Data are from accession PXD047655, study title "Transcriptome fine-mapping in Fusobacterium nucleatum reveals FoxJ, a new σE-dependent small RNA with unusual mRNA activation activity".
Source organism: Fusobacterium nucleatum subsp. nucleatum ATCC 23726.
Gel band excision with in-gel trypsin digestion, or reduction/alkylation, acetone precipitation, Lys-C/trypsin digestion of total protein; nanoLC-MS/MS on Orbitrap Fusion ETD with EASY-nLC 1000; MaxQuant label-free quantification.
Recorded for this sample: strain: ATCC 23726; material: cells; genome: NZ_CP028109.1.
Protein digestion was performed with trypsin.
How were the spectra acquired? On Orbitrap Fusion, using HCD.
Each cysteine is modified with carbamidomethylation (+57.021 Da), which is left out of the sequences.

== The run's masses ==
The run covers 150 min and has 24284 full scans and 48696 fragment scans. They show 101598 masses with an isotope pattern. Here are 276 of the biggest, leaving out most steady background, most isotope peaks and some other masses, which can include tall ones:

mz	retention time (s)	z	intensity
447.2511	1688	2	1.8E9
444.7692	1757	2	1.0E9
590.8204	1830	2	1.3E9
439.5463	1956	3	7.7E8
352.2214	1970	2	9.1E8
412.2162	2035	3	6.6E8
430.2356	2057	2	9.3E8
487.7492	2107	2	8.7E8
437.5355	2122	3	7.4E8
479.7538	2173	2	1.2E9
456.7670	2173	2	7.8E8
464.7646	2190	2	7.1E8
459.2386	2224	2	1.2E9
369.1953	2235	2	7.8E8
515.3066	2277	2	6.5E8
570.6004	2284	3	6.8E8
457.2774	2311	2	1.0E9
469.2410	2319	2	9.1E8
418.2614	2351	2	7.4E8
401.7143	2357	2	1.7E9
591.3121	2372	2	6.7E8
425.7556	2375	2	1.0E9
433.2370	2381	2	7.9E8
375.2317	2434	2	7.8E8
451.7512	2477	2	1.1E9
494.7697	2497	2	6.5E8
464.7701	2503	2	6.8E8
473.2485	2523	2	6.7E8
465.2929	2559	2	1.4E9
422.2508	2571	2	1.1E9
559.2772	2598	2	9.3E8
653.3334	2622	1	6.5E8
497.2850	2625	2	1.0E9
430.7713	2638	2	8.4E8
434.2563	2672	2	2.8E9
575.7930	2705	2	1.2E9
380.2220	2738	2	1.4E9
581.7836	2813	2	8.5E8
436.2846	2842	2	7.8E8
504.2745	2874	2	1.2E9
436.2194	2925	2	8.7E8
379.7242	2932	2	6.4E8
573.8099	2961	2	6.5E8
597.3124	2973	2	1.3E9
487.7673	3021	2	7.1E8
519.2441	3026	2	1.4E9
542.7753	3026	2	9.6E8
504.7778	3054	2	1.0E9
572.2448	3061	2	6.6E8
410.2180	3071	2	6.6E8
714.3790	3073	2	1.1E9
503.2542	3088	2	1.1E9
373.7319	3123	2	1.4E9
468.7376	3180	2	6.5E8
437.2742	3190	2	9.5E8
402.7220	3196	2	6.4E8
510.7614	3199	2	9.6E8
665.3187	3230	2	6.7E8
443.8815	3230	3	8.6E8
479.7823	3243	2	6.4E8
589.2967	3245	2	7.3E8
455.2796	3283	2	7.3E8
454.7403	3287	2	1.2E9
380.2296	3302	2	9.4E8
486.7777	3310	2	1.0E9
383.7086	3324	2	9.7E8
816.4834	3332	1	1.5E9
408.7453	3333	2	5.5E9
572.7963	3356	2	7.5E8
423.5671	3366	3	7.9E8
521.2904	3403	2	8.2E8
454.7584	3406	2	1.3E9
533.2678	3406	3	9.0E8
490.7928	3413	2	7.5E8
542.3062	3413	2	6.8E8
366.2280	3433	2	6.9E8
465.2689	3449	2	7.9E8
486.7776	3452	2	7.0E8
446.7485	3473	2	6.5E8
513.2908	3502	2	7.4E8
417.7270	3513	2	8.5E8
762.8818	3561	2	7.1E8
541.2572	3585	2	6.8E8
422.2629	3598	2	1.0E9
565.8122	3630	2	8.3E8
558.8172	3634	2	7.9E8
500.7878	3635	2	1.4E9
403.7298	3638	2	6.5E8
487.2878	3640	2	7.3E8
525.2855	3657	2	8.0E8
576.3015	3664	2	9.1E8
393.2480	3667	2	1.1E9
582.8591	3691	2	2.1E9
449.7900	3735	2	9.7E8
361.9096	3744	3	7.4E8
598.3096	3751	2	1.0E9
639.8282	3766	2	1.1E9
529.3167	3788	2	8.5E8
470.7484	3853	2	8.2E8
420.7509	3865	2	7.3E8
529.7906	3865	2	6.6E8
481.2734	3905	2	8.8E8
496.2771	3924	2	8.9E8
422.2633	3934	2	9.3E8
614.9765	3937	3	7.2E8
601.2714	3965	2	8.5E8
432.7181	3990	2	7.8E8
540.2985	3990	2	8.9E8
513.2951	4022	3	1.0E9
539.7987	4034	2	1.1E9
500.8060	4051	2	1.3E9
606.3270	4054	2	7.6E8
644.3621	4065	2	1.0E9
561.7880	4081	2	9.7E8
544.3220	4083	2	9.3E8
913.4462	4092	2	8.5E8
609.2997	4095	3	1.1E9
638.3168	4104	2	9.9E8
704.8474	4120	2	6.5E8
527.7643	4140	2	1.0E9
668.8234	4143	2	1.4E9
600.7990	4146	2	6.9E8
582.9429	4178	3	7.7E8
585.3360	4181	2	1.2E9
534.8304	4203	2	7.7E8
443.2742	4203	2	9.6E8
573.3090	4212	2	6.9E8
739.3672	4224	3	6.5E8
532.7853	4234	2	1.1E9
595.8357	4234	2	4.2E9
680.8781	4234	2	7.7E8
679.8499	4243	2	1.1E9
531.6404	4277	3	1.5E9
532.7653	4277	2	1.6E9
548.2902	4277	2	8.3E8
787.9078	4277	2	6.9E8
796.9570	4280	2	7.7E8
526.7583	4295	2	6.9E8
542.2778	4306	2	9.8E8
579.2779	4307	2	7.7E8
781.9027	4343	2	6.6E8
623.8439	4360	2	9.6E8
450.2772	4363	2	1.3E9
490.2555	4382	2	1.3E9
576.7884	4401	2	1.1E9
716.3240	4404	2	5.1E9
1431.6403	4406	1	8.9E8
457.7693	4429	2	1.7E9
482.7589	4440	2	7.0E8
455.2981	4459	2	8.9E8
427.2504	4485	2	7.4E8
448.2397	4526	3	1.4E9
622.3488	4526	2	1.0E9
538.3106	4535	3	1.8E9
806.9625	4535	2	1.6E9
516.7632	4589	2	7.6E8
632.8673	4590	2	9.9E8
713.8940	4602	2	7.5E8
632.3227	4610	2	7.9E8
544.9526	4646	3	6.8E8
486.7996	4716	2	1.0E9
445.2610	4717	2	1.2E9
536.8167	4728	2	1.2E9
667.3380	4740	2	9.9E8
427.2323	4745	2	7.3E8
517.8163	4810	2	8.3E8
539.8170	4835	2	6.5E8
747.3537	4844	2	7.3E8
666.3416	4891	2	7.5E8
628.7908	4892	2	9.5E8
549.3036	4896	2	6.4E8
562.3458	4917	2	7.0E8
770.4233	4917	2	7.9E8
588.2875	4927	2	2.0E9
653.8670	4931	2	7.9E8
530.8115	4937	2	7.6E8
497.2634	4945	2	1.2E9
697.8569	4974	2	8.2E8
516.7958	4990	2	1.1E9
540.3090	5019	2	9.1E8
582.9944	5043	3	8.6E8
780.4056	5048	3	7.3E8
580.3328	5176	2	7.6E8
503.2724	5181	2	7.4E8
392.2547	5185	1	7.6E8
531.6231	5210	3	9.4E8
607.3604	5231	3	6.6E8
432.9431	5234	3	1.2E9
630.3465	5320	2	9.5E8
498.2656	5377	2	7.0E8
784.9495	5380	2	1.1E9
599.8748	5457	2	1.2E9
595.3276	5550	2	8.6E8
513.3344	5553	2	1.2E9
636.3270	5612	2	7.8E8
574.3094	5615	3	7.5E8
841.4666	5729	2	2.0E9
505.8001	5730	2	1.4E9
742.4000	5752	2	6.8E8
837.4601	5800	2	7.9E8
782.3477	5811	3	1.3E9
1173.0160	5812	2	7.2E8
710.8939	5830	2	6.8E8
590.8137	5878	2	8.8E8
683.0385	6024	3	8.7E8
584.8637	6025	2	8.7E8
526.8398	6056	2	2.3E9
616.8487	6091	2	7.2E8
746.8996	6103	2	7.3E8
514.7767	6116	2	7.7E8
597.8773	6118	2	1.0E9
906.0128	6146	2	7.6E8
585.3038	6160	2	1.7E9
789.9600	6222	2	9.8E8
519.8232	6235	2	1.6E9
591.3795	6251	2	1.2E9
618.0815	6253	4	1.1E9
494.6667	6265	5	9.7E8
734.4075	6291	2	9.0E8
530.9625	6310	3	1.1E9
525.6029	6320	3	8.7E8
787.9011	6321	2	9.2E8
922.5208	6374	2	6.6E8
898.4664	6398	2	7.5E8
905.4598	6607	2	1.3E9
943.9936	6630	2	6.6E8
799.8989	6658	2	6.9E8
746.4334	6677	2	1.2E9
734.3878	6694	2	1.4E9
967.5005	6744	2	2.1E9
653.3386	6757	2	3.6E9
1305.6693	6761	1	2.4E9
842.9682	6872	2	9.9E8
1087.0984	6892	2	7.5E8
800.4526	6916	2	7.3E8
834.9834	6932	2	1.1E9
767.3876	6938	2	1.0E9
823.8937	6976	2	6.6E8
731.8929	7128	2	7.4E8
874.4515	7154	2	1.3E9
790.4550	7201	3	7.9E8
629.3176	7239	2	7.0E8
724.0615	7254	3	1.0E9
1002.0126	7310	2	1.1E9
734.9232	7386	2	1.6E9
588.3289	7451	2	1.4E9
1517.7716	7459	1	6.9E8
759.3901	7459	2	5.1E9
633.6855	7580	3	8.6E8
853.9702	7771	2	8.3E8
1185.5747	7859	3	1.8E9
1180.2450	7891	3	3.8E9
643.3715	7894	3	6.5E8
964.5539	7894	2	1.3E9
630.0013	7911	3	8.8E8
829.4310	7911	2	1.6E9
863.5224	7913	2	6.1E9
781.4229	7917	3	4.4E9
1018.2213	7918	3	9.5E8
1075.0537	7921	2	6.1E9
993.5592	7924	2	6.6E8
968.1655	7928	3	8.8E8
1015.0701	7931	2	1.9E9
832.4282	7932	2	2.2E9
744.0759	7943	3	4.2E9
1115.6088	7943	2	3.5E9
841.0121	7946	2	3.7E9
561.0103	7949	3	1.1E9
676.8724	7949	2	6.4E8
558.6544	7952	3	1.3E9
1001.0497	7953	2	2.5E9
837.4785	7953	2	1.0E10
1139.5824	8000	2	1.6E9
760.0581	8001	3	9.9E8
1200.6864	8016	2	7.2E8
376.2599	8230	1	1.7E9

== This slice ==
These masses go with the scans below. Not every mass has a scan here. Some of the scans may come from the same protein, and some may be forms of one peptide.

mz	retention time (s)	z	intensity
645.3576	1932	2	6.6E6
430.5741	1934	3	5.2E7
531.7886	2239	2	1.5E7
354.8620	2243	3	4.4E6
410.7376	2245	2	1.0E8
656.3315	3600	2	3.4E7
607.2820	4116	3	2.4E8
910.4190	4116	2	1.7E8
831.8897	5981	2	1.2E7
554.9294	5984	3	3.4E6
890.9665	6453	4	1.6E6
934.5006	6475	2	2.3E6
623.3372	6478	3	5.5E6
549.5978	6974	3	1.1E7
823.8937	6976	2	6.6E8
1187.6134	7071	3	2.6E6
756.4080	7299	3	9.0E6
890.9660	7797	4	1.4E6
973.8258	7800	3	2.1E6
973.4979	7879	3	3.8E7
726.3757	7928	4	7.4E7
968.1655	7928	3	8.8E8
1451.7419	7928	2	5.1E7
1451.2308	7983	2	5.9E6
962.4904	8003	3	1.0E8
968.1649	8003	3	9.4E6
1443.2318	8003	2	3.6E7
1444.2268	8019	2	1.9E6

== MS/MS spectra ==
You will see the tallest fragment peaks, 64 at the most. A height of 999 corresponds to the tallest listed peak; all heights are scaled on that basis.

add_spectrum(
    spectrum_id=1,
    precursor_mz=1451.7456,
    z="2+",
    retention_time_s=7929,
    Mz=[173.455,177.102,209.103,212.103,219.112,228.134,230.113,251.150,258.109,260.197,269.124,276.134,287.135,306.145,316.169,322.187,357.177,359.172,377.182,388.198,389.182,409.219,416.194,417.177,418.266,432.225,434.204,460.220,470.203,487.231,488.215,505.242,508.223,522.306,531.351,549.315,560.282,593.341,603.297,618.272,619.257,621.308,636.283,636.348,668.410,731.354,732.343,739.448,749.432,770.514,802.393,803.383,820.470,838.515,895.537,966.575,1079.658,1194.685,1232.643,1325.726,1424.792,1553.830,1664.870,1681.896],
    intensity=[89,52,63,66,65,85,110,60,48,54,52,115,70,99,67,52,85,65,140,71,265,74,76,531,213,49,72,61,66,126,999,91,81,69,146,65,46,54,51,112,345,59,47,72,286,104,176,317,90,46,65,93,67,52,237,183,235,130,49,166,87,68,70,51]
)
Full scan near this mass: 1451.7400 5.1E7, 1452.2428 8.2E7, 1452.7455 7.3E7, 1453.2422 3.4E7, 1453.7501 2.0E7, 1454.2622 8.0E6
Match: QTGFAMLATNSVQEVMDLAGVAHLSALK, confident
Marked peaks: int(AH) = 209.10; b2-H2O = 212.10; int(FA) = 219.11; int(VQ) = 228.13; b2 = 230.11; int(HL) = 251.15; int(QE) = 258.11; y2 = 260.20; b3-H2O = 269.12; int(GFA) = 276.13; b3 = 287.14; int(TGF) = 306.15; int(AML) = 316.17; int(AHL) = 322.19; int(VQE) = 357.18; int(TGFA) = 377.18; int(AHLS) = 409.22; b4-H2O = 416.19; b4-NH3 = 417.18; y4 = 418.27; b4 = 434.20; b5-H2O = 487.23; b5-NH3 = 488.22; b5 = 505.24; y5 = 531.35; b6-H2O = 618.27; b6-NH3 = 619.26; b6 = 636.28; y6 = 668.41; b7-H2O = 731.35; b7-NH3 = 732.34; y7 = 739.45; b8-H2O = 802.39; b8-NH3 = 803.38; y8 = 838.52; y9 = 895.54; y10 = 966.58; y11 = 1079.66; y12 = 1194.69; y13 = 1325.73; y14 = 1424.79; y15 = 1553.83; y16-NH3 = 1664.87; y16 = 1681.90

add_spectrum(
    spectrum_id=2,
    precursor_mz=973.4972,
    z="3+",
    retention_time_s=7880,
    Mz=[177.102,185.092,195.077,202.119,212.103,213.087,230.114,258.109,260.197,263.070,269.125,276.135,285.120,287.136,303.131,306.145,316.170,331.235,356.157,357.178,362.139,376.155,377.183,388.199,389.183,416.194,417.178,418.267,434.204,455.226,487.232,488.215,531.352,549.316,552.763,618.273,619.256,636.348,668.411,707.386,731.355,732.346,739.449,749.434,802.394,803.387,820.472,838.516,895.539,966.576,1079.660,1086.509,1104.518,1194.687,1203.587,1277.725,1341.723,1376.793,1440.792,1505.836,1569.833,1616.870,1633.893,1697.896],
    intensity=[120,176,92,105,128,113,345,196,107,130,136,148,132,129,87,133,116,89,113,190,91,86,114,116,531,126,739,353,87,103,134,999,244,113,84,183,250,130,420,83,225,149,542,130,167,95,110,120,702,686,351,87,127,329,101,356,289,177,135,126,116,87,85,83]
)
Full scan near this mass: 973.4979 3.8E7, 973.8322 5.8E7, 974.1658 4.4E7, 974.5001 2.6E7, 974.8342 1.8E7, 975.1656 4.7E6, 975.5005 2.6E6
Compared with scan 1, the neutral mass is about 15.99 Da heavier. Shared peaks include scan 1's y5, y6, y7, y8, y9, y10, y11 and y12. Shifted by that mass: scan 1's y13 to 1341.72, y14 to 1440.79, y15 to 1569.83, y16 to 1697.90.
Match: QTGFAMLATNSVQEVM[Oxidation]DLAGVAHLSALK, confident
Marked peaks: a2 = 202.12; b2-H2O = 212.10; b2-NH3 = 213.09; b2 = 230.11; int(QE) = 258.11; y2 = 260.20; int(M[Oxidation]D) = 263.07; b3-H2O = 269.13; int(GFA) = 276.14; int(TNS-H2O) = 285.12; b3 = 287.14; int(TNS) = 303.13; int(TGF) = 306.15; int(AML) = 316.17; y3 = 331.24; int(VQE) = 357.18; int(VM[Oxidation]D) = 362.14; int(EVM[Oxidation]) = 376.16; int(TGFA) = 377.18; b4-H2O = 416.19; b4-NH3 = 417.18; y4 = 418.27; b4 = 434.20; b5-H2O = 487.23; b5-NH3 = 488.22; y5 = 531.35; b6-H2O = 618.27; b6-NH3 = 619.26; y6 = 668.41; b7-H2O = 731.36; b7-NH3 = 732.35; y7 = 739.45; b8-H2O = 802.39; y8 = 838.52; y9 = 895.54; y10 = 966.58; y11 = 1079.66; b11-H2O = 1104.52; y12 = 1194.69; b12-H2O = 1203.59; y13-CH4SO = 1277.73; y13 = 1341.72; y14-CH4SO = 1376.79; y14 = 1440.79; y15-CH4SO = 1505.84; y15 = 1569.83; y16-CH4SO = 1633.89; y16 = 1697.90

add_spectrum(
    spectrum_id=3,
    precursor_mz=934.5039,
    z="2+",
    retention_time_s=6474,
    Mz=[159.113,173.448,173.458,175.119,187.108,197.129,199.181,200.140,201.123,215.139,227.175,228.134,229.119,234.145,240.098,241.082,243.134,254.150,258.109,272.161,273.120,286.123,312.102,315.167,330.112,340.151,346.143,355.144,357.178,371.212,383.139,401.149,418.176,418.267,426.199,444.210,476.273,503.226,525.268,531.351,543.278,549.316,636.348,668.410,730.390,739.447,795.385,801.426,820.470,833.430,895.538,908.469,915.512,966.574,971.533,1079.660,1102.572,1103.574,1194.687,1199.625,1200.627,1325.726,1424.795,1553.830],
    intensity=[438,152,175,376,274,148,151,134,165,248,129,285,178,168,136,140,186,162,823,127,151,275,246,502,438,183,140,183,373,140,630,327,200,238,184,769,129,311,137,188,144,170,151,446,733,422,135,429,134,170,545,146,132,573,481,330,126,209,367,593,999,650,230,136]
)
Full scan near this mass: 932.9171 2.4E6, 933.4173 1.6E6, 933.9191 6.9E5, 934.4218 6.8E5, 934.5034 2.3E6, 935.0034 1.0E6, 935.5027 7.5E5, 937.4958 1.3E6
Relative to scan 1, the neutral mass is about 1034.48 Da lighter. Shared peaks include that scan's y7, y9, y10, y11, y12, y13, y14 and y15.
Match: SVQEVMDLAGVAHLSALK, confident
Marked peaks: a2 = 159.11; b2 = 187.11; int(AGV) = 228.13; int(LSA-H2O) = 254.15; int(LSA) = 272.16; b3 = 315.17; int(VMD) = 346.14; int(VQE) = 357.18; y4 = 418.27; b4-H2O = 426.20; b4 = 444.21; b5-H2O = 525.27; y5 = 531.35; b5 = 543.28; y6 = 668.41; y7 = 739.45; y9 = 895.54; y10 = 966.57; y11 = 1079.66; y12 = 1194.69; y13 = 1325.73; y14 = 1424.80; y15 = 1553.83

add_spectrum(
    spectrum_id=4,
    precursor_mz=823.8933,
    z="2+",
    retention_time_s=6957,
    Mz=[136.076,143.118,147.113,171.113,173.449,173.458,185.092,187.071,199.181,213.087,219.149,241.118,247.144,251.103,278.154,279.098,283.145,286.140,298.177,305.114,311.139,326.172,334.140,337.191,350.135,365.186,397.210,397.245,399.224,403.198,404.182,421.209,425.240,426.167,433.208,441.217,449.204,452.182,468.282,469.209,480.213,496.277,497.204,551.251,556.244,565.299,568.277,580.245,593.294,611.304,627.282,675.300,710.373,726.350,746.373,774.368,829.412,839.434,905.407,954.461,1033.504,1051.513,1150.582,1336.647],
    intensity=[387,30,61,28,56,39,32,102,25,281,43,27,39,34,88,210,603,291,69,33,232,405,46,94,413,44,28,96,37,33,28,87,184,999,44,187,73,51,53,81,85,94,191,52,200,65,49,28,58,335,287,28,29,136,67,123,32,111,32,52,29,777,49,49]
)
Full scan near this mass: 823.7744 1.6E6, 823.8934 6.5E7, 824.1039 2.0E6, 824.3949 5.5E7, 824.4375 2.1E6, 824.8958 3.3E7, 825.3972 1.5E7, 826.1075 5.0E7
Match: FYDAVPDIVADYMK, confident
Marked peaks: immonium Y = 136.08; int(AV-CO) = 143.12; y1 = 147.11; int(AV) = 171.11; int(PD-CO) = 185.09; int(DA) = 187.07; int(PD) = 213.09; int(YD-CO) = 251.10; y2 = 278.15; int(YD) = 279.10; a2 = 283.15; int(DAV) = 286.14; b2 = 311.14; int(PDI) = 326.17; int(YDA) = 350.14; int(DIVA) = 399.22; int(VPDI) = 425.24; b3 = 426.17; y3 = 441.22; int(YDAV) = 449.20; a4 = 469.21; int(PDIVA) = 496.28; b4 = 497.20; y4 = 556.24; int(PDIVAD) = 611.30; y5 = 627.28; y6 = 726.35; y7 = 839.43; y8 = 954.46; y9-H2O = 1033.50; y9 = 1051.51; y10 = 1150.58; y12 = 1336.65

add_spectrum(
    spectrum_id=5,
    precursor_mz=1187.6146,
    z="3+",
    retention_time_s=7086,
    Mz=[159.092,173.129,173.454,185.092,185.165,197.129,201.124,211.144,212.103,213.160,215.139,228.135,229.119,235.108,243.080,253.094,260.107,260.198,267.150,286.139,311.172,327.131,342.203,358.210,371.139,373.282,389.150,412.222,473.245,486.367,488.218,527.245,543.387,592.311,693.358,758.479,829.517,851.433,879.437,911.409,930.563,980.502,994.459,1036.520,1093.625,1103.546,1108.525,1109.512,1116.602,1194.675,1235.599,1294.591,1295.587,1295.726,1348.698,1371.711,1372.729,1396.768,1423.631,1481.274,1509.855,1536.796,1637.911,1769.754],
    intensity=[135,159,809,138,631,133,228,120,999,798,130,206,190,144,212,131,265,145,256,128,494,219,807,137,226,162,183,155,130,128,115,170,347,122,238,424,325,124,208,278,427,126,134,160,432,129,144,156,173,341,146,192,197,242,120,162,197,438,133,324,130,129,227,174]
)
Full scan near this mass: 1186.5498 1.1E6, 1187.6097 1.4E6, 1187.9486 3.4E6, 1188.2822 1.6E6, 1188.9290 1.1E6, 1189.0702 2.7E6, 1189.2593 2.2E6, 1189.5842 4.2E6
Match: LVEMQSEGGAAGTVHGSLQAGALTTTYTASQGLLLK, probable
Marked peaks: a2 = 185.17; b2 = 213.16; y2 = 260.20; b3 = 342.20; int(EMQ-H2O) = 371.14; y3 = 373.28; int(EMQ) = 389.15; b4 = 473.25; y4 = 486.37; int(VEMQ) = 488.22; y5 = 543.39; y7 = 758.48; y8 = 829.52; y9 = 930.56; y10 = 1093.63; y11 = 1194.68; y12 = 1295.73; y29++ = 1372.73; y13 = 1396.77; y14 = 1509.86; y16 = 1637.91

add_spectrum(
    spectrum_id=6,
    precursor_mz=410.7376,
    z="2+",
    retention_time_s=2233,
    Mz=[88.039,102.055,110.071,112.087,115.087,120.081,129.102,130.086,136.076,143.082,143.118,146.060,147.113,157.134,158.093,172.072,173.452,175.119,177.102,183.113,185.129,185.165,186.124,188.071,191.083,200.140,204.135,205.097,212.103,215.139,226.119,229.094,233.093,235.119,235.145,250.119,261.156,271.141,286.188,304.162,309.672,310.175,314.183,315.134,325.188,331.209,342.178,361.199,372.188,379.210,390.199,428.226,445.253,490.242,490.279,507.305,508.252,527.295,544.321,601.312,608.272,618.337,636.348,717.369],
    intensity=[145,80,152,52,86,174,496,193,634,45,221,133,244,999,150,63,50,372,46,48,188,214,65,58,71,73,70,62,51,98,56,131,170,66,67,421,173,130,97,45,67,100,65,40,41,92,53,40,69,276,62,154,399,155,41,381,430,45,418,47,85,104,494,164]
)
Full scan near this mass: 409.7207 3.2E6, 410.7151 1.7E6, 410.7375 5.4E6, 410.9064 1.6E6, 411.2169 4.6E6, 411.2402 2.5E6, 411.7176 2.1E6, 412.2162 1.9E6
Match: ALEGFRK, possible
Marked peaks: immonium E = 102.06; immonium R-NH3 = 112.09; immonium F = 120.08; y1-H2O = 129.10; y1-NH3 = 130.09; y1 = 147.11; a2 = 157.13; b2 = 185.13; y2-NH3 = 286.19; y5-H2O++ = 309.67; int(GFR) = 361.20; int(EGFR) = 490.24; y4-NH3 = 490.28; y4 = 507.31; y5-H2O = 618.34; y5 = 636.35

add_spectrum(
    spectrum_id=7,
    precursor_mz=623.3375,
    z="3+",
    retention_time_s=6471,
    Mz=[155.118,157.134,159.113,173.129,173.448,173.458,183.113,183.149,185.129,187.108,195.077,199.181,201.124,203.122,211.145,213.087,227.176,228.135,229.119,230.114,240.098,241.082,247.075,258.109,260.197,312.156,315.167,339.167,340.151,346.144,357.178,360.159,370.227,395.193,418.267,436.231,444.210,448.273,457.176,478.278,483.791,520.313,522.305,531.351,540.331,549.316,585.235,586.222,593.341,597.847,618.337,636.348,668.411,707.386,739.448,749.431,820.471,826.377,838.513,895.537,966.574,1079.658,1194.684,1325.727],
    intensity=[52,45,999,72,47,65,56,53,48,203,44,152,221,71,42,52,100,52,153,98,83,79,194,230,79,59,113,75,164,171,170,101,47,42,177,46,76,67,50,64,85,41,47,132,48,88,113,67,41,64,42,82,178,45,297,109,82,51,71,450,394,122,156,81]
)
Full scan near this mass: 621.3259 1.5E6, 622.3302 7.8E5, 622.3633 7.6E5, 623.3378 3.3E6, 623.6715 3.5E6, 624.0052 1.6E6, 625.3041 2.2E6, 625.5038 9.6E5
Same neutral mass as scan 3, at another charge and at about the same time. Recurring here: that scan's y5, y6, y7, y9, y10, y11, y12 and y13.
Match: SVQEVMDLAGVAHLSALK, confident
Marked peaks: int(LA-CO) = 157.13; a2 = 159.11; int(LA) = 185.13; b2 = 187.11; y4-NH3++ = 201.12; int(VQ) = 228.14; int(EV) = 229.12; int(QE-CO) = 230.11; int(QE-H2O) = 240.10; int(MD) = 247.08; int(QE) = 258.11; y2 = 260.20; b3 = 315.17; int(VQE-H2O) = 339.17; int(VMD) = 346.14; int(VQE) = 357.18; int(EVM) = 360.16; y7++ = 370.23; y4 = 418.27; b4 = 444.21; y9++ = 448.27; y10++ = 483.79; y5 = 531.35; y11++ = 540.33; y12++ = 597.85; y6 = 668.41; y7 = 739.45; y8 = 838.51; y9 = 895.54; y10 = 966.57; y11 = 1079.66; y12 = 1194.68; y13 = 1325.73

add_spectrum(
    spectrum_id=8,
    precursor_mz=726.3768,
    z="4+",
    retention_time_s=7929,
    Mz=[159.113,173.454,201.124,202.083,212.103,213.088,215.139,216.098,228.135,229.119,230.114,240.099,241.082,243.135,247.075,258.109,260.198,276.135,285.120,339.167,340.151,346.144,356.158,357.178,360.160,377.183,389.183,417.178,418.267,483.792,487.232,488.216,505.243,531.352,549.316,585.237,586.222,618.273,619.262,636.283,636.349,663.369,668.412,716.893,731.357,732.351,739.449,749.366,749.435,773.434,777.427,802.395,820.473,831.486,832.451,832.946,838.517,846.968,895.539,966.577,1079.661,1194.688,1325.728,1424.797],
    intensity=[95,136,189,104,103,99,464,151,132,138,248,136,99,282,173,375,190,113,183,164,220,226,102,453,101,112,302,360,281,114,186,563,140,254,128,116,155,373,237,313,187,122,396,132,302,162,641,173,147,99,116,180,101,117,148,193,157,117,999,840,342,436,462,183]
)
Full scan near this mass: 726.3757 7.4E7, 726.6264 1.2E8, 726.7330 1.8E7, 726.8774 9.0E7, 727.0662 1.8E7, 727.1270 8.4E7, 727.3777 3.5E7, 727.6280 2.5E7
Same neutral mass as scan 1, in a different charge state and at about the same time. The peaks in common include scan 1's y7, y8, y9, y10, y11, y12, y13 and y14.
Match: QTGFAMLATNSVQEVMDLAGVAHLSALK, confident
Marked peaks: y4-NH3++ = 201.12; int(NS) = 202.08; b2-H2O = 212.10; b2-NH3 = 213.09; int(TN) = 216.10; int(VQ) = 228.14; int(EV) = 229.12; b2 = 230.11; int(QE-H2O) = 240.10; int(MD) = 247.08; int(QE) = 258.11; y2 = 260.20; int(GFA) = 276.14; int(VQE-H2O) = 339.17; int(VMD) = 346.14; int(VQE) = 357.18; int(EVM) = 360.16; int(TGFA) = 377.18; b4-NH3 = 417.18; y4 = 418.27; y10++ = 483.79; b5-H2O = 487.23; b5-NH3 = 488.22; b5 = 505.24; y5 = 531.35; b6-H2O = 618.27; b6-NH3 = 619.26; b6 = 636.28; y13++ = 663.37; y6 = 668.41; b7-H2O = 731.36; y7 = 739.45; b7 = 749.37; y15++ = 777.43; b8-H2O = 802.40; y16-H2O++ = 832.45; y16-NH3++ = 832.95; y8 = 838.52; y9 = 895.54; y10 = 966.58; y11 = 1079.66; y12 = 1194.69; y13 = 1325.73; y14 = 1424.80

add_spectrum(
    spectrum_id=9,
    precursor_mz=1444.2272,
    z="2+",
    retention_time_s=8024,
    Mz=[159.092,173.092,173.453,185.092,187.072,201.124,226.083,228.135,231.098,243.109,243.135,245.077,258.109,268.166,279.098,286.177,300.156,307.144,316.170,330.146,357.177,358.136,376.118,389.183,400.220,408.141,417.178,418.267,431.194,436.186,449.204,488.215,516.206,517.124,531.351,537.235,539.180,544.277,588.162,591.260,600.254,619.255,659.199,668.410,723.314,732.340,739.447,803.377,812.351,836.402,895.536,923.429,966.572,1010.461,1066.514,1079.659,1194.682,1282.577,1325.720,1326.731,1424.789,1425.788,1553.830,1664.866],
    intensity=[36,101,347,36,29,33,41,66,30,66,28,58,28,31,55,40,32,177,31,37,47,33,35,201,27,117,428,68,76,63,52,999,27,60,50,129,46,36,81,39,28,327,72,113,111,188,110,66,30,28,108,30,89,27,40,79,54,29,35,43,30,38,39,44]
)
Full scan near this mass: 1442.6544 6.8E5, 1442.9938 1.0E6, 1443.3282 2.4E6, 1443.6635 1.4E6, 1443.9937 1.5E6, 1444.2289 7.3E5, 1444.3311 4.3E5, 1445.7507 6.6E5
Match: [Gln->pyro-Glu]-QTGFAMLATNSVQEVM[Oxidation]DLGGVAHLSALK, probable
Marked peaks: int(AT) = 173.09; a2 = 185.09; int(LS) = 201.12; int(VQ) = 228.14; int(QE) = 258.11; int(LAT-H2O) = 268.17; int(LAT) = 286.18; int(AML) = 316.17; int(VQE) = 357.18; a4 = 389.18; int(LATN) = 400.22; b4 = 417.18; y4 = 418.27; b5 = 488.22; y5 = 531.35; a6 = 591.26; b6 = 619.26; y6 = 668.41; b7 = 732.34; y7 = 739.45; b8 = 803.38; y9 = 895.54

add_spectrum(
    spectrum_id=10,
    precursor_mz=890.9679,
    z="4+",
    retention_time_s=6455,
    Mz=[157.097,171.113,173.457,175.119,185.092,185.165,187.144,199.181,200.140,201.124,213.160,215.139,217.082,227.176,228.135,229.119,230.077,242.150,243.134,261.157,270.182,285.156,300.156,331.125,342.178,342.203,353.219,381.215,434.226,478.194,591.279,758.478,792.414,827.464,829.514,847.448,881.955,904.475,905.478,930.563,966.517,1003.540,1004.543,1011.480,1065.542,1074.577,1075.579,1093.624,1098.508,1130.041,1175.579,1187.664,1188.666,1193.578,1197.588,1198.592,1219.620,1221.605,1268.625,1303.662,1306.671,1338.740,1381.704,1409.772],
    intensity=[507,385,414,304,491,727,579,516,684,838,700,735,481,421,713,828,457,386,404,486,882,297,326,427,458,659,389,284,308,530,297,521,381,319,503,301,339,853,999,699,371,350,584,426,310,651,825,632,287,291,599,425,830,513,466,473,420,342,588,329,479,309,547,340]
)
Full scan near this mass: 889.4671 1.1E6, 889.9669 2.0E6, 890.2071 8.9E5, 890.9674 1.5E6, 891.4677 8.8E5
Same neutral mass as scan 5, in a different charge state, but 11 min earlier. Recurring here: scan 5's b2, b3, y7, y8, y9 and y10.
Match: LVEMQSEGGAAGTVHGSLQAGALTTTYTASQGLLLK, possible
Marked peaks: a2 = 185.17; y3++ = 187.14; b2 = 213.16; b3 = 342.20; y7 = 758.48; y8 = 829.51; y9 = 930.56; y10 = 1093.62; b25-NH3++ = 1175.58

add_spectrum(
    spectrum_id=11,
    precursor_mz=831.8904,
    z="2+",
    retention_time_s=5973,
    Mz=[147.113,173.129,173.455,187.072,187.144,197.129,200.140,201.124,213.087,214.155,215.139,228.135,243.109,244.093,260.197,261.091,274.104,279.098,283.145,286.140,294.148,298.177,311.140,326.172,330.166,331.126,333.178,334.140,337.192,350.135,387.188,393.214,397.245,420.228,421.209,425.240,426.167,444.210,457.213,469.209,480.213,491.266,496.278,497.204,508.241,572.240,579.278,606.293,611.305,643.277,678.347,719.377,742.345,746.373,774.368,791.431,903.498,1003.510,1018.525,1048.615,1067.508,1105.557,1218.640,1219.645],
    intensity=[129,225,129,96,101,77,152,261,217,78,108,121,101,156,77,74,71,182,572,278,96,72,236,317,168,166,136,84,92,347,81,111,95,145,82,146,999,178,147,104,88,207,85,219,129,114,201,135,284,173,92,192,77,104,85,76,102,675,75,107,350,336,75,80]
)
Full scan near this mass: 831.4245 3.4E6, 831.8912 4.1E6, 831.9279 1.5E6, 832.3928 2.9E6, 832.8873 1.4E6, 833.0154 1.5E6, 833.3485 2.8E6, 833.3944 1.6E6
Relative to scan 4, this peptide measures about 15.99 Da heavier. The peaks in common include scan 4's b2, b3, b4 and y1. Moved by the same mass: scan 4's y2 to 294.15, y3 to 457.21, y4 to 572.24, y5 to 643.28, y6 to 742.35.
Match: FYDAVPDIVADYM[Oxidation]K, confident
Marked peaks: y1 = 147.11; a2 = 283.15; int(DAV) = 286.14; y2 = 294.15; b2 = 311.14; int(PDI) = 326.17; int(YDA) = 350.14; y3-CH4SO = 393.21; int(VPDI) = 425.24; b3 = 426.17; y3 = 457.21; a4 = 469.21; int(PDIVA) = 496.28; b4 = 497.20; y4-CH4SO = 508.24; y4 = 572.24; y5-CH4SO = 579.28; int(PDIVAD) = 611.31; y5 = 643.28; y6-CH4SO = 678.35; y6 = 742.35; y7-CH4SO = 791.43; y9-CH4SO = 1003.51; y9 = 1067.51
Probably co-isolated: ISDQISDAILDACLK [z=2] - b2 = 201.12; y2 = 260.20; y3 = 420.23; b4 = 444.21; y4 = 491.27; y5 = 606.29; y6 = 719.38; y8 = 903.50; y9 = 1018.53; y10 = 1105.56; y11 = 1218.64

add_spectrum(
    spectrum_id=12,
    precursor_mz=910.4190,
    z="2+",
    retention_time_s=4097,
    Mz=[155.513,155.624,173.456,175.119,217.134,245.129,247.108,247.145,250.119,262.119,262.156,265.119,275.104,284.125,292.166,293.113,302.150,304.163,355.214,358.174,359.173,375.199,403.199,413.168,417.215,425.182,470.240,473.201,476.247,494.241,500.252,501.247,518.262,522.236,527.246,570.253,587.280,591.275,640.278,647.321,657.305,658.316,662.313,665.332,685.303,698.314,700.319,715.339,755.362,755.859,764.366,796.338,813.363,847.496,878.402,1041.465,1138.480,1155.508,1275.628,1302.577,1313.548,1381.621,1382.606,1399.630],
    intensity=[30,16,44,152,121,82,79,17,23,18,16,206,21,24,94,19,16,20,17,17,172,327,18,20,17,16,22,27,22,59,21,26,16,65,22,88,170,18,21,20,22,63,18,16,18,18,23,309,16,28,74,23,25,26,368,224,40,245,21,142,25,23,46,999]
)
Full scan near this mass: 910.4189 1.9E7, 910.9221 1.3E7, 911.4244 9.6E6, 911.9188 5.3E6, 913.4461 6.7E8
Match: EYKPFNYYGAPDAER, confident
Marked peaks: y1 = 175.12; int(PF-CO) = 217.13; int(PF) = 245.13; int(FN) = 262.12; a2 = 265.12; b2-H2O = 275.10; int(APD) = 284.13; int(YK) = 292.17; b2 = 293.11; y2 = 304.16; y7++ = 358.17; int(PFN) = 359.17; y3 = 375.20; b3-H2O = 403.20; int(PDAE) = 413.17; int(FNY) = 425.18; y4-NH3 = 473.20; b4-H2O = 500.25; b4 = 518.26; int(PFNY) = 522.24; y5-NH3 = 570.25; y5 = 587.28; b5-H2O = 647.32; y6 = 658.32; b5 = 665.33; int(PFNYY) = 685.30; y7-NH3 = 698.31; y12++ = 700.32; y7 = 715.34; y13-H2O++ = 755.36; y13-NH3++ = 755.86; y13++ = 764.37; y8 = 878.40; y9 = 1041.47; y10-NH3 = 1138.48; y10 = 1155.51; y11 = 1302.58; y12-H2O = 1381.62; y12-NH3 = 1382.61; y12 = 1399.63

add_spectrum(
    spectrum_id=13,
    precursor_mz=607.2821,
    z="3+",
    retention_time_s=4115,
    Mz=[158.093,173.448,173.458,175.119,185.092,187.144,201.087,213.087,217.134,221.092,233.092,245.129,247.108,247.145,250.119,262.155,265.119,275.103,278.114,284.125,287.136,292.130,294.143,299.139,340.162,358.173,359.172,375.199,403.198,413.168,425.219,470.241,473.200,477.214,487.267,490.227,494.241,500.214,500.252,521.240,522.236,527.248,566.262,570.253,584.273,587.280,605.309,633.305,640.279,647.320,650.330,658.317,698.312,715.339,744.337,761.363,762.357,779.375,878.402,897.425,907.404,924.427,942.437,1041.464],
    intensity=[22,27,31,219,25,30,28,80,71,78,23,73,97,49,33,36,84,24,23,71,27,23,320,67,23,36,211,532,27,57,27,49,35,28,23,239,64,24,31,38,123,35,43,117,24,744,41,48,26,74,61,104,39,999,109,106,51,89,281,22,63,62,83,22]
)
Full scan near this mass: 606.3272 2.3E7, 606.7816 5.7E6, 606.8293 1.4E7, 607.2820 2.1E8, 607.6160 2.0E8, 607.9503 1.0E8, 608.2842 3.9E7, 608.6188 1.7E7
Same neutral mass as scan 12, at another charge and at about the same time. Recurring here: that scan's y1, y3, y5, y6, y7, y7++, y8 and y9.
Match: EYKPFNYYGAPDAER, confident
Marked peaks: y1-NH3 = 158.09; y1 = 175.12; int(PD-CO) = 185.09; int(AE) = 201.09; int(PD) = 213.09; int(PF-CO) = 217.13; int(YG) = 221.09; int(PF) = 245.13; int(NY-CO) = 250.12; a2 = 265.12; b2-H2O = 275.10; int(NY) = 278.11; int(APD) = 284.13; y2-NH3 = 287.14; int(YGA) = 292.13; y5++ = 294.14; y7++ = 358.17; int(PFN) = 359.17; y3 = 375.20; b3-H2O = 403.20; int(PDAE) = 413.17; y4-NH3 = 473.20; int(KPFN) = 487.27; y4 = 490.23; b4-H2O = 500.25; y9++ = 521.24; int(PFNY) = 522.24; y5-NH3 = 570.25; y5 = 587.28; b5-H2O = 647.32; y6 = 658.32; y7-NH3 = 698.31; y7 = 715.34; b6-H2O = 761.36; b6 = 779.38; y8 = 878.40; b7-H2O = 924.43; b7 = 942.44; y9 = 1041.46

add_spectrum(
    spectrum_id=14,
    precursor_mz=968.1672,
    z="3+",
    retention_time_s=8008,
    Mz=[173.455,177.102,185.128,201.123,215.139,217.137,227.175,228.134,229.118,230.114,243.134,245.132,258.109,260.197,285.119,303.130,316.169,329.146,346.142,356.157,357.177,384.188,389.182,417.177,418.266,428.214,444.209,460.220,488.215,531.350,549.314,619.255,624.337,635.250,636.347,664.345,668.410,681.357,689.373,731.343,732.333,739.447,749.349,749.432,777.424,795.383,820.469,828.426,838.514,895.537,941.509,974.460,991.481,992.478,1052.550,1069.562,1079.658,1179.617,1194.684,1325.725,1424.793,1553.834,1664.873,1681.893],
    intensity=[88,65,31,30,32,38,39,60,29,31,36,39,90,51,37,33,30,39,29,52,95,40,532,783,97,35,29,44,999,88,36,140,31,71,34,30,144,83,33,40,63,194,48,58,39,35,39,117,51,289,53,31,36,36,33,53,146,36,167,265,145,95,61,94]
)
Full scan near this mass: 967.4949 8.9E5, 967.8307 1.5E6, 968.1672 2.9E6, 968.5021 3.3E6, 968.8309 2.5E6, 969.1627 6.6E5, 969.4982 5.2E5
The same neutral mass as scan 8, in a different charge state. The peaks in common include scan 8's y7, y8, y9, y11, y12, y13, y14 and y15++.
Match: QTGFAMLATNSVQEVMDLAGVAHLSALK, confident
Marked peaks: int(LA) = 185.13; y4-NH3++ = 201.12; int(ML-CO) = 217.14; int(VQ) = 228.13; int(EV) = 229.12; b2 = 230.11; int(ML) = 245.13; int(QE) = 258.11; y2 = 260.20; int(TNS-H2O) = 285.12; int(TNS) = 303.13; int(AML) = 316.17; int(VMD) = 346.14; int(VQE) = 357.18; b4-NH3 = 417.18; y4 = 418.27; int(SVQE) = 444.21; b5-NH3 = 488.22; y5 = 531.35; b6-NH3 = 619.26; y6 = 668.41; b7-NH3 = 732.33; y7 = 739.45; y15++ = 777.42; y8 = 838.51; y9 = 895.54; y11 = 1079.66; y12 = 1194.68; y13 = 1325.73; y14 = 1424.79; y15 = 1553.83; y16-NH3 = 1664.87; y16 = 1681.89

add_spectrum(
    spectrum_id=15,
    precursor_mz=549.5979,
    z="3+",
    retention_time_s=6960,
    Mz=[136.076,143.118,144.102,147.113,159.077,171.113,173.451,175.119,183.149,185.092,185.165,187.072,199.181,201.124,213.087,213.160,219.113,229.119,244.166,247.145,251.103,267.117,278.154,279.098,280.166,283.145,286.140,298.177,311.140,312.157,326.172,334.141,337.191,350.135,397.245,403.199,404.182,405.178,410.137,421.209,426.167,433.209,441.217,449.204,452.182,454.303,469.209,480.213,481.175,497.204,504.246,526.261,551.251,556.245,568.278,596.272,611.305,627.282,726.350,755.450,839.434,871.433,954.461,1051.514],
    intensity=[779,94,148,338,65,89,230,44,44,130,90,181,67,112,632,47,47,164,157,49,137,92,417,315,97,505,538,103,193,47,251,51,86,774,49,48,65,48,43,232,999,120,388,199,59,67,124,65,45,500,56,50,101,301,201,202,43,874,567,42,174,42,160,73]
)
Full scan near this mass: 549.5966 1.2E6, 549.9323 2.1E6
Same neutral mass as scan 4, in a different charge state and at about the same time. Recurring here: scan 4's y2, y3, y4, y5, y6, y7, y8 and y9.
Match: FYDAVPDIVADYMK, confident
Marked peaks: immonium Y = 136.08; int(AV-CO) = 143.12; y1 = 147.11; int(DA-CO) = 159.08; int(AV) = 171.11; int(PD-CO) = 185.09; int(IV-CO) = 185.17; int(DA) = 187.07; int(DI-CO) = 201.12; int(PD) = 213.09; int(IV) = 213.16; int(DI) = 229.12; int(YD-CO) = 251.10; y2 = 278.15; int(YD) = 279.10; a2 = 283.15; int(DAV) = 286.14; b2 = 311.14; int(VPD) = 312.16; int(PDI) = 326.17; int(YDA) = 350.14; int(DYM) = 410.14; b3 = 426.17; y3 = 441.22; int(YDAV) = 449.20; a4 = 469.21; int(ADYM) = 481.18; b4 = 497.20; y9++ = 526.26; y4 = 556.25; a5 = 568.28; b5 = 596.27; int(PDIVAD) = 611.31; y5 = 627.28; y6 = 726.35; y7 = 839.43; y8 = 954.46; y9 = 1051.51

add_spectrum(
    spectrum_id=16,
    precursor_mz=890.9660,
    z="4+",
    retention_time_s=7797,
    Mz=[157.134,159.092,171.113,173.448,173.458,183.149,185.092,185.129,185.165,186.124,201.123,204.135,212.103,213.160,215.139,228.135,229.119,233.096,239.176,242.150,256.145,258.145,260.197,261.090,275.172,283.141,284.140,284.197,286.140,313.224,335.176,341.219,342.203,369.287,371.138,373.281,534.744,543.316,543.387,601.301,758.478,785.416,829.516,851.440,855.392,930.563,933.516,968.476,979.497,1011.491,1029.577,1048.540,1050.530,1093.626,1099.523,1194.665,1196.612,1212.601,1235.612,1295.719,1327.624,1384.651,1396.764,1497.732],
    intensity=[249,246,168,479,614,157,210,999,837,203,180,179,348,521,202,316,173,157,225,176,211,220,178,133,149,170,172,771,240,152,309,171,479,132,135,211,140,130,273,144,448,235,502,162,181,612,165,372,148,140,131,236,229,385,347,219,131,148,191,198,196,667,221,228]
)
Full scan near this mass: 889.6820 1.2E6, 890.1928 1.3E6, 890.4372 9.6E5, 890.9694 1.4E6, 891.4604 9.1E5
The same neutral mass as scan 5, in a different charge state, but 12 min later. The peaks in common include scan 5's y5, y7, y8, y9, y10, y11, y12 and y13.
Match: LVEMQSEGGAAGTVHGSLQAGALTTTYTASQGLLLK, probable
Marked peaks: a2 = 185.17; b2 = 213.16; int(GAL) = 242.15; int(GTV) = 258.15; y2 = 260.20; int(GLL) = 284.20; b3 = 342.20; y3 = 373.28; y5 = 543.39; b5 = 601.30; y7 = 758.48; y8 = 829.52; y9 = 930.56; y10 = 1093.63; y11 = 1194.67; y12 = 1295.72; y13 = 1396.76

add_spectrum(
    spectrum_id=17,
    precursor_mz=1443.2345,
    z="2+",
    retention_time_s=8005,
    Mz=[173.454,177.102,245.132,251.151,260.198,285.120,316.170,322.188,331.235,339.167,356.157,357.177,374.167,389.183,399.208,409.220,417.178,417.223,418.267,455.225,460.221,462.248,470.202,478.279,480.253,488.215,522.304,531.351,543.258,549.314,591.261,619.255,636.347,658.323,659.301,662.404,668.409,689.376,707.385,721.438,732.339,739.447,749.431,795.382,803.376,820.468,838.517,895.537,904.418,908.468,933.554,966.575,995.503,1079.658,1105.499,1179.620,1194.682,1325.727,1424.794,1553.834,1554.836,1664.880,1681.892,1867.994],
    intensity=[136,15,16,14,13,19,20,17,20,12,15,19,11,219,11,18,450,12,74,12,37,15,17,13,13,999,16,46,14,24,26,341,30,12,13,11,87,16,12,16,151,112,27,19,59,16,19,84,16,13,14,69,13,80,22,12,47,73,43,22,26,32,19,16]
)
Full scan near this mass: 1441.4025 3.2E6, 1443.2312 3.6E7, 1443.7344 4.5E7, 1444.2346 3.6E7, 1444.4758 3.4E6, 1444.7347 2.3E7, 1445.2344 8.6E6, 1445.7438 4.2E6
Relative to scan 1, this peptide measures about 17.02 Da lighter. The peaks in common include scan 1's y9, y10, y11, y12, y13, y14, y15 and y16. Shifted by that mass: scan 1's b4 to 417.18, b5 to 488.22, b6 to 619.26.
Match: [Gln->pyro-Glu]-QTGFAMLATNSVQEVMDLAGVAHLSALK, confident
Marked peaks: int(ML) = 245.13; int(HL) = 251.15; y2 = 260.20; int(AML) = 316.17; int(AHL) = 322.19; y3 = 331.24; int(VQE-H2O) = 339.17; int(VQE) = 357.18; int(ATNS) = 374.17; a4 = 389.18; int(AHLS) = 409.22; b4 = 417.18; y4 = 418.27; a5 = 460.22; b5-H2O = 470.20; b5 = 488.22; y5 = 531.35; a6 = 591.26; b6 = 619.26; y6 = 668.41; y7-H2O = 721.44; b7 = 732.34; y7 = 739.45; b8 = 803.38; y8 = 838.52; y9 = 895.54; b9 = 904.42; y10 = 966.58; y11 = 1079.66; b11 = 1105.50; y12 = 1194.68; y13 = 1325.73; y14 = 1424.79; y15 = 1553.83; y15 iso1 = 1554.84; y16-NH3 = 1664.88; y16 = 1681.89; y18 = 1867.99

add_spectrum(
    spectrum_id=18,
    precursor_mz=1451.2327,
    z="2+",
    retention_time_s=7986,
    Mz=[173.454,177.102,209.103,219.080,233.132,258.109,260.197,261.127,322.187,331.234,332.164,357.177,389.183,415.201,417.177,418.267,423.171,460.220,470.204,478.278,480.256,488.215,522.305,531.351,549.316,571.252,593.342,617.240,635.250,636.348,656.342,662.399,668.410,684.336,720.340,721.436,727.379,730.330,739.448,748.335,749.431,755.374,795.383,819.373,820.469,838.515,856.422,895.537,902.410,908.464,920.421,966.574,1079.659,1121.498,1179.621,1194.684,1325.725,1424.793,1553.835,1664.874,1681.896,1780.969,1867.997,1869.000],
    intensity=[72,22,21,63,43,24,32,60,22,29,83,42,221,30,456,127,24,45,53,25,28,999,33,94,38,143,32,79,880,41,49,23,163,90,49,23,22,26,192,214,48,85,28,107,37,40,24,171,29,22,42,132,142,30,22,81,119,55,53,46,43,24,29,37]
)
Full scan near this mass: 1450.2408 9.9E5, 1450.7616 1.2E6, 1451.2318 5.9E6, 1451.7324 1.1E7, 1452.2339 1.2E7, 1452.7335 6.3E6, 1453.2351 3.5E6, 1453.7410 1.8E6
Against scan 17, this peptide measures about 16.00 Da heavier. Shared peaks include scan 17's y10, y11, y12, y13, y14, y15, y16 and y18. Shifted by that mass: that scan's b6 to 635.25, b7 to 748.34, b8 to 819.37, b9 to 920.42, b11 to 1121.50.
Match: [Gln->pyro-Glu]-QTGFAM[Oxidation]LATNSVQEVMDLAGVAHLSALK, confident
Marked peaks: int(AH) = 209.10; int(AM[Oxidation]) = 219.08; int(M[Oxidation]L-CO) = 233.13; int(QE) = 258.11; y2 = 260.20; int(M[Oxidation]L) = 261.13; int(AHL) = 322.19; y3 = 331.23; int(AM[Oxidation]L) = 332.16; int(VQE) = 357.18; a4 = 389.18; b4 = 417.18; y4 = 418.27; int(GFAM[Oxidation]) = 423.17; a5 = 460.22; b5-H2O = 470.20; b5 = 488.22; y5 = 531.35; b6-CH4SO = 571.25; b6-H2O = 617.24; b6 = 635.25; y6 = 668.41; b7-CH4SO = 684.34; a7 = 720.34; y7-H2O = 721.44; b7-H2O = 730.33; y7 = 739.45; b7 = 748.34; b8-CH4SO = 755.37; b8 = 819.37; y8 = 838.52; b9-CH4SO = 856.42; y9 = 895.54; b9-H2O = 902.41; b9 = 920.42; y10 = 966.57; y11 = 1079.66; b11 = 1121.50; y12 = 1194.68; y13 = 1325.73; y14 = 1424.79; y15 = 1553.84; y16-NH3 = 1664.87; y16 = 1681.90; y17 = 1780.97; y18 = 1868.00; y18 iso1 = 1869.00

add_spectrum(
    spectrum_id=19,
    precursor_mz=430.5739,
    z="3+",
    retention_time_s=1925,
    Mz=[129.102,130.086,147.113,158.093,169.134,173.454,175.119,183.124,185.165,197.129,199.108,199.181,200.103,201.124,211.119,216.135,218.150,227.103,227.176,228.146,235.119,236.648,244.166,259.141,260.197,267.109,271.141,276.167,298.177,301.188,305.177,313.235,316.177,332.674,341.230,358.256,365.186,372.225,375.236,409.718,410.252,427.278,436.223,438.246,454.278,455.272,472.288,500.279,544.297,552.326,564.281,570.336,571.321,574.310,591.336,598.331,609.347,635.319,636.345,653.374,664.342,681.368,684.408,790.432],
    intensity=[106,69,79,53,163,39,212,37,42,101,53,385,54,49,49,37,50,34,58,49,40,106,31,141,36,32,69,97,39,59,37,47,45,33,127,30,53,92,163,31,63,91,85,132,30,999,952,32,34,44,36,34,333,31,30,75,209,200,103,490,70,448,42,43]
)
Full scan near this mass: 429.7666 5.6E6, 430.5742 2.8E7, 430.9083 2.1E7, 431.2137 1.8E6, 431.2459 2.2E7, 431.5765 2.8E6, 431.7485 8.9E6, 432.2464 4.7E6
Match: RALNPEHPVTR, confident
Marked peaks: y1-NH3 = 158.09; int(PV-CO) = 169.13; y1 = 175.12; int(PV) = 197.13; int(PE-CO) = 199.11; int(VT) = 201.12; b2-NH3 = 211.12; int(PE) = 227.10; b2 = 228.15; int(HP) = 235.12; y4++ = 236.65; y2-NH3 = 259.14; int(EH) = 267.11; y2 = 276.17; int(PVT) = 298.18; y5++ = 305.18; a3 = 313.24; b6-NH3++ = 332.67; b3 = 341.23; y3 = 375.24; b7++ = 409.72; a4 = 427.28; b4-NH3 = 438.25; y4-H2O = 454.28; b4 = 455.27; y4 = 472.29; b5 = 552.33; y5-H2O = 591.34; y5 = 609.35; a6 = 653.37; b6-NH3 = 664.34; b6 = 681.37

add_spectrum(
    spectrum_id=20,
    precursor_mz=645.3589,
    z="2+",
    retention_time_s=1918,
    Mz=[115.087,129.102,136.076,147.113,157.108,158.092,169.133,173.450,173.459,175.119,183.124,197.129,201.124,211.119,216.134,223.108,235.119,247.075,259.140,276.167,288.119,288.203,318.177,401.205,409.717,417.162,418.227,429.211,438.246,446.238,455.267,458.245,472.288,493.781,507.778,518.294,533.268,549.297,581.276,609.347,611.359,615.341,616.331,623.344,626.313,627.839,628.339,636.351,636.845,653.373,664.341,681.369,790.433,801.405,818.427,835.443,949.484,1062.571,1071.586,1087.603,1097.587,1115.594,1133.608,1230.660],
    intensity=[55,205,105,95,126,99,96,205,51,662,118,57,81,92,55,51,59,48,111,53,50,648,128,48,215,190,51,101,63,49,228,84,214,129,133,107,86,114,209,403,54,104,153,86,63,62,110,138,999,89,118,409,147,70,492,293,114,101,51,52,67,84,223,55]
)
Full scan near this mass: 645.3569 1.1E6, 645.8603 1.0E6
Same neutral mass as scan 19, in a different charge state and at about the same time. Shared peaks include scan 19's b6, b7++, y1, y2, y4 and y5.
Match: RALNPEHPVTR, confident
Marked peaks: y1-H2O = 157.11; y1-NH3 = 158.09; int(PV-CO) = 169.13; y1 = 175.12; int(PV) = 197.13; int(VT) = 201.12; b2-NH3 = 211.12; int(HP) = 235.12; y2-NH3 = 259.14; y2 = 276.17; b7-NH3++ = 401.21; b7++ = 409.72; y7++ = 418.23; b4-NH3 = 438.25; b8++ = 458.25; y4 = 472.29; b9++ = 507.78; b10-H2O++ = 549.30; y5 = 609.35; prec-H2O++ = 636.35; prec-NH3++ = 636.85; a6 = 653.37; b6-NH3 = 664.34; b6 = 681.37; a7 = 790.43; b7-NH3 = 801.41; b7 = 818.43; y7 = 835.44; y8 = 949.48; y9 = 1062.57; a10 = 1087.60; b10-H2O = 1097.59; b10 = 1115.59; y10 = 1133.61

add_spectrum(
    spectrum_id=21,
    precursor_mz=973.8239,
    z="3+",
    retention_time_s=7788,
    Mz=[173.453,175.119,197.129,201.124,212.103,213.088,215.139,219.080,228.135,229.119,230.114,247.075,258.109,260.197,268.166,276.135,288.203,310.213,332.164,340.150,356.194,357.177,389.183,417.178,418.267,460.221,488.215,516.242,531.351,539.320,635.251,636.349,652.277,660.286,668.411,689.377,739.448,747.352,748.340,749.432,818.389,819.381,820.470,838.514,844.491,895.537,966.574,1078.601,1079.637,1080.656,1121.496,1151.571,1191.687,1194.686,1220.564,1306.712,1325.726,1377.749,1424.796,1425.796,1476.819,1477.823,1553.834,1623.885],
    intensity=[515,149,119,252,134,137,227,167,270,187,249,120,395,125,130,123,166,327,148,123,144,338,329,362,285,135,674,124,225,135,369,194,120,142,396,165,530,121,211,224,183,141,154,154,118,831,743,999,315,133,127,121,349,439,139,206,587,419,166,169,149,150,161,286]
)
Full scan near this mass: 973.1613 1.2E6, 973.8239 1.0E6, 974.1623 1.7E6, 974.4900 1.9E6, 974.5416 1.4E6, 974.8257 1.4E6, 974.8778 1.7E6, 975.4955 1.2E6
Match: QTGFAM[Oxidation]LATNSVQEVMDLAGVAHLSALK with an M+1 precursor, probable
Marked peaks: y4-NH3++ = 201.12; b2-H2O = 212.10; b2-NH3 = 213.09; int(AM[Oxidation]) = 219.08; int(VQ) = 228.14; int(EV) = 229.12; b2 = 230.11; int(MD) = 247.08; int(QE) = 258.11; y2 = 260.20; int(GFA) = 276.14; int(AM[Oxidation]L) = 332.16; int(VQE) = 357.18; b4-NH3 = 417.18; y4 = 418.27; b5-NH3 = 488.22; y5 = 531.35; b6-NH3 = 635.25; b6 = 652.28; y6 = 668.41; y7 = 739.45; b7-H2O = 747.35; b7-NH3 = 748.34; b8-H2O = 818.39; y8 = 838.51; y9 = 895.54; y10 = 966.57; b11-NH3 = 1121.50; y12 = 1194.69; b12-NH3 = 1220.56; y13 = 1325.73; y14 = 1424.80; y14 iso1 = 1425.80; y15 = 1553.83

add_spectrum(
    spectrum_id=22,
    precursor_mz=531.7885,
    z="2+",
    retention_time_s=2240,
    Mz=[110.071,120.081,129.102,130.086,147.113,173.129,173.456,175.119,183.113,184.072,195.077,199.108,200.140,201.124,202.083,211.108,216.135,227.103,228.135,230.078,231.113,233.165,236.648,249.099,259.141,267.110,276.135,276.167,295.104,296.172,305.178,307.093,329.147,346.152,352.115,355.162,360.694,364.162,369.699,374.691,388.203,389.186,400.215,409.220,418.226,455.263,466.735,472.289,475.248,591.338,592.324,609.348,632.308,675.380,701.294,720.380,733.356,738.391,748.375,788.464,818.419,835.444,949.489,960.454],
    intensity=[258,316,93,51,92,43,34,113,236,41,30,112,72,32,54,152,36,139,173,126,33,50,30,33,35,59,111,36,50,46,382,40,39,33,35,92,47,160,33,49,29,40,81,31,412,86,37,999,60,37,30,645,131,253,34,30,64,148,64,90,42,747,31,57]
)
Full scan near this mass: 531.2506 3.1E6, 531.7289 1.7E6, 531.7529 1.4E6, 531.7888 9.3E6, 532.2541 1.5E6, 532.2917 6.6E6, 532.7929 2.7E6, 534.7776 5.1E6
Relative to scan 19, the neutral mass is about 227.14 Da lighter. The peaks in common include that scan's y1, y2, y4, y4++, y5 and y5++. Moved by the same mass: that scan's b4 to 228.14 (b2 here).
Match: LNPEHPVTR, confident
Marked peaks: immonium H = 110.07; int(VT-CO) = 173.13; y1 = 175.12; int(VT-H2O) = 183.11; int(PE-CO) = 199.11; a2 = 200.14; int(VT) = 201.12; b2-NH3 = 211.11; int(PE) = 227.10; b2 = 228.14; y4++ = 236.65; int(EH-H2O) = 249.10; y2-NH3 = 259.14; int(EH) = 267.11; y2 = 276.17; y5-H2O++ = 296.17; y5++ = 305.18; int(PEH-H2O) = 346.15; y6-H2O++ = 360.69; int(PEH) = 364.16; y6++ = 369.70; y7-H2O++ = 409.22; y7++ = 418.23; y4-NH3 = 455.26; y8-NH3++ = 466.74; y4 = 472.29; y8++ = 475.25; y5-H2O = 591.34; y5-NH3 = 592.32; y5 = 609.35; y6-H2O = 720.38; y6 = 738.39; y7-NH3 = 818.42; y7 = 835.44; y8 = 949.49

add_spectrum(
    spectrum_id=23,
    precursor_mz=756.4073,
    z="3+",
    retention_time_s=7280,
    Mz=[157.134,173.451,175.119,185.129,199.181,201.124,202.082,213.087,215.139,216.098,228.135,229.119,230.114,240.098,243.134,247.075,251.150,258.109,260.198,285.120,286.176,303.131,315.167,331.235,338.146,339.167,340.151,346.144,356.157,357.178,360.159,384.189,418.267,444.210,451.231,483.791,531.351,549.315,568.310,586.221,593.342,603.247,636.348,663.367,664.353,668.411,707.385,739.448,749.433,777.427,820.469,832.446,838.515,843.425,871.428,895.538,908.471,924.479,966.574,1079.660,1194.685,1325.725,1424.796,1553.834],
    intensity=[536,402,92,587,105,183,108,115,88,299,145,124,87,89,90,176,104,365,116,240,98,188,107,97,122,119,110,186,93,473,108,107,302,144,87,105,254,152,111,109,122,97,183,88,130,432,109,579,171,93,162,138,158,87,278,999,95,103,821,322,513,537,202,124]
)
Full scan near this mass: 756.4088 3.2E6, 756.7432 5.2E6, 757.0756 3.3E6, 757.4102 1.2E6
Against scan 3, this peptide measures about 399.21 Da heavier. Recurring here: scan 3's y7, y9, y10, y11, y12, y13, y14 and y15. Moved by the same mass: scan 3's b4 to 843.43 (b8 here).
Match: LATNSVQEVMDLAGVAHLSALK, confident
Marked peaks: a2 = 157.13; b2 = 185.13; y4-NH3++ = 201.12; int(NS) = 202.08; int(TN) = 216.10; int(VQ) = 228.14; int(EV) = 229.12; int(QE-CO) = 230.11; int(QE-H2O) = 240.10; int(MD) = 247.08; int(HL) = 251.15; int(QE) = 258.11; y2 = 260.20; int(TNS-H2O) = 285.12; b3 = 286.18; int(TNS) = 303.13; int(SVQ) = 315.17; y3 = 331.24; int(VQE-H2O) = 339.17; int(VMD) = 346.14; int(VQE) = 357.18; int(EVM) = 360.16; y4 = 418.27; int(SVQE) = 444.21; y10++ = 483.79; y5 = 531.35; b6-H2O = 568.31; y13++ = 663.37; y6 = 668.41; y7 = 739.45; y15++ = 777.43; y16-H2O++ = 832.45; y8 = 838.52; b8 = 843.43; y9 = 895.54; b9-H2O = 924.48; y10 = 966.57; y11 = 1079.66; y12 = 1194.69; y13 = 1325.73; y14 = 1424.80; y15 = 1553.83

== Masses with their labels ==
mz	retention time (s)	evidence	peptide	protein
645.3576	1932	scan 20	RALNPEHPVTR	nifJ
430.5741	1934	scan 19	RALNPEHPVTR	nifJ
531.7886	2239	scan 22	LNPEHPVTR	nifJ
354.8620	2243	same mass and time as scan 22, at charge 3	LNPEHPVTR	nifJ
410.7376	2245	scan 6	ALEGFRK (only a guess)	nifJ, if the peptide is right
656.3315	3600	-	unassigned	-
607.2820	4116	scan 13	EYKPFNYYGAPDAER	nifJ
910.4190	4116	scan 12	EYKPFNYYGAPDAER	nifJ
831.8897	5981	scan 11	FYDAVPDIVADYM[Oxidation]K	nifJ
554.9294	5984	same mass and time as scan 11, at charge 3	FYDAVPDIVADYM[Oxidation]K	nifJ
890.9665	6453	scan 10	LVEMQSEGGAAGTVHGSLQAGALTTTYTASQGLLLK (uncertain)	nifJ, if the peptide is right
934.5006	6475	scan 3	SVQEVMDLAGVAHLSALK	nifJ
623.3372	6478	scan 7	SVQEVMDLAGVAHLSALK	nifJ
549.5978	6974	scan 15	FYDAVPDIVADYMK	nifJ
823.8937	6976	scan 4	FYDAVPDIVADYMK	nifJ
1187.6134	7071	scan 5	LVEMQSEGGAAGTVHGSLQAGALTTTYTASQGLLLK	nifJ
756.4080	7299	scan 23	LATNSVQEVMDLAGVAHLSALK	nifJ
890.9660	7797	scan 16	LVEMQSEGGAAGTVHGSLQAGALTTTYTASQGLLLK	nifJ
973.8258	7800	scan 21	QTGFAM[Oxidation]LATNSVQEVMDLAGVAHLSALK with an M+1 precursor	nifJ
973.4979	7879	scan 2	QTGFAMLATNSVQEVM[Oxidation]DLAGVAHLSALK	nifJ
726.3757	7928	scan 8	QTGFAMLATNSVQEVMDLAGVAHLSALK	nifJ
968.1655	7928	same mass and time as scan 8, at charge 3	QTGFAMLATNSVQEVMDLAGVAHLSALK	nifJ
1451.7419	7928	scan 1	QTGFAMLATNSVQEVMDLAGVAHLSALK	nifJ
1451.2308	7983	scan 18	[Gln->pyro-Glu]-QTGFAM[Oxidation]LATNSVQEVMDLAGVAHLSALK	nifJ
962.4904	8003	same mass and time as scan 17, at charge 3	[Gln->pyro-Glu]-QTGFAMLATNSVQEVMDLAGVAHLSALK	nifJ
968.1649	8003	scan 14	QTGFAMLATNSVQEVMDLAGVAHLSALK	nifJ
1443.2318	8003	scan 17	[Gln->pyro-Glu]-QTGFAMLATNSVQEVMDLAGVAHLSALK	nifJ
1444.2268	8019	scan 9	[Gln->pyro-Glu]-QTGFAMLATNSVQEVM[Oxidation]DLGGVAHLSALK	a variant or close relative of nifJ

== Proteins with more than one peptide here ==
- Scans 1, 2, 3, 4, 5, 7, 8, 9, 11, 12, 13, 14, 15, 16, 17, 18, 19, 20, 21, 22 and 23: 9 peptides of Pyruvate synthase (nifJ, D5RD18) or of its close relatives. Scans 6 and 10 may belong here too.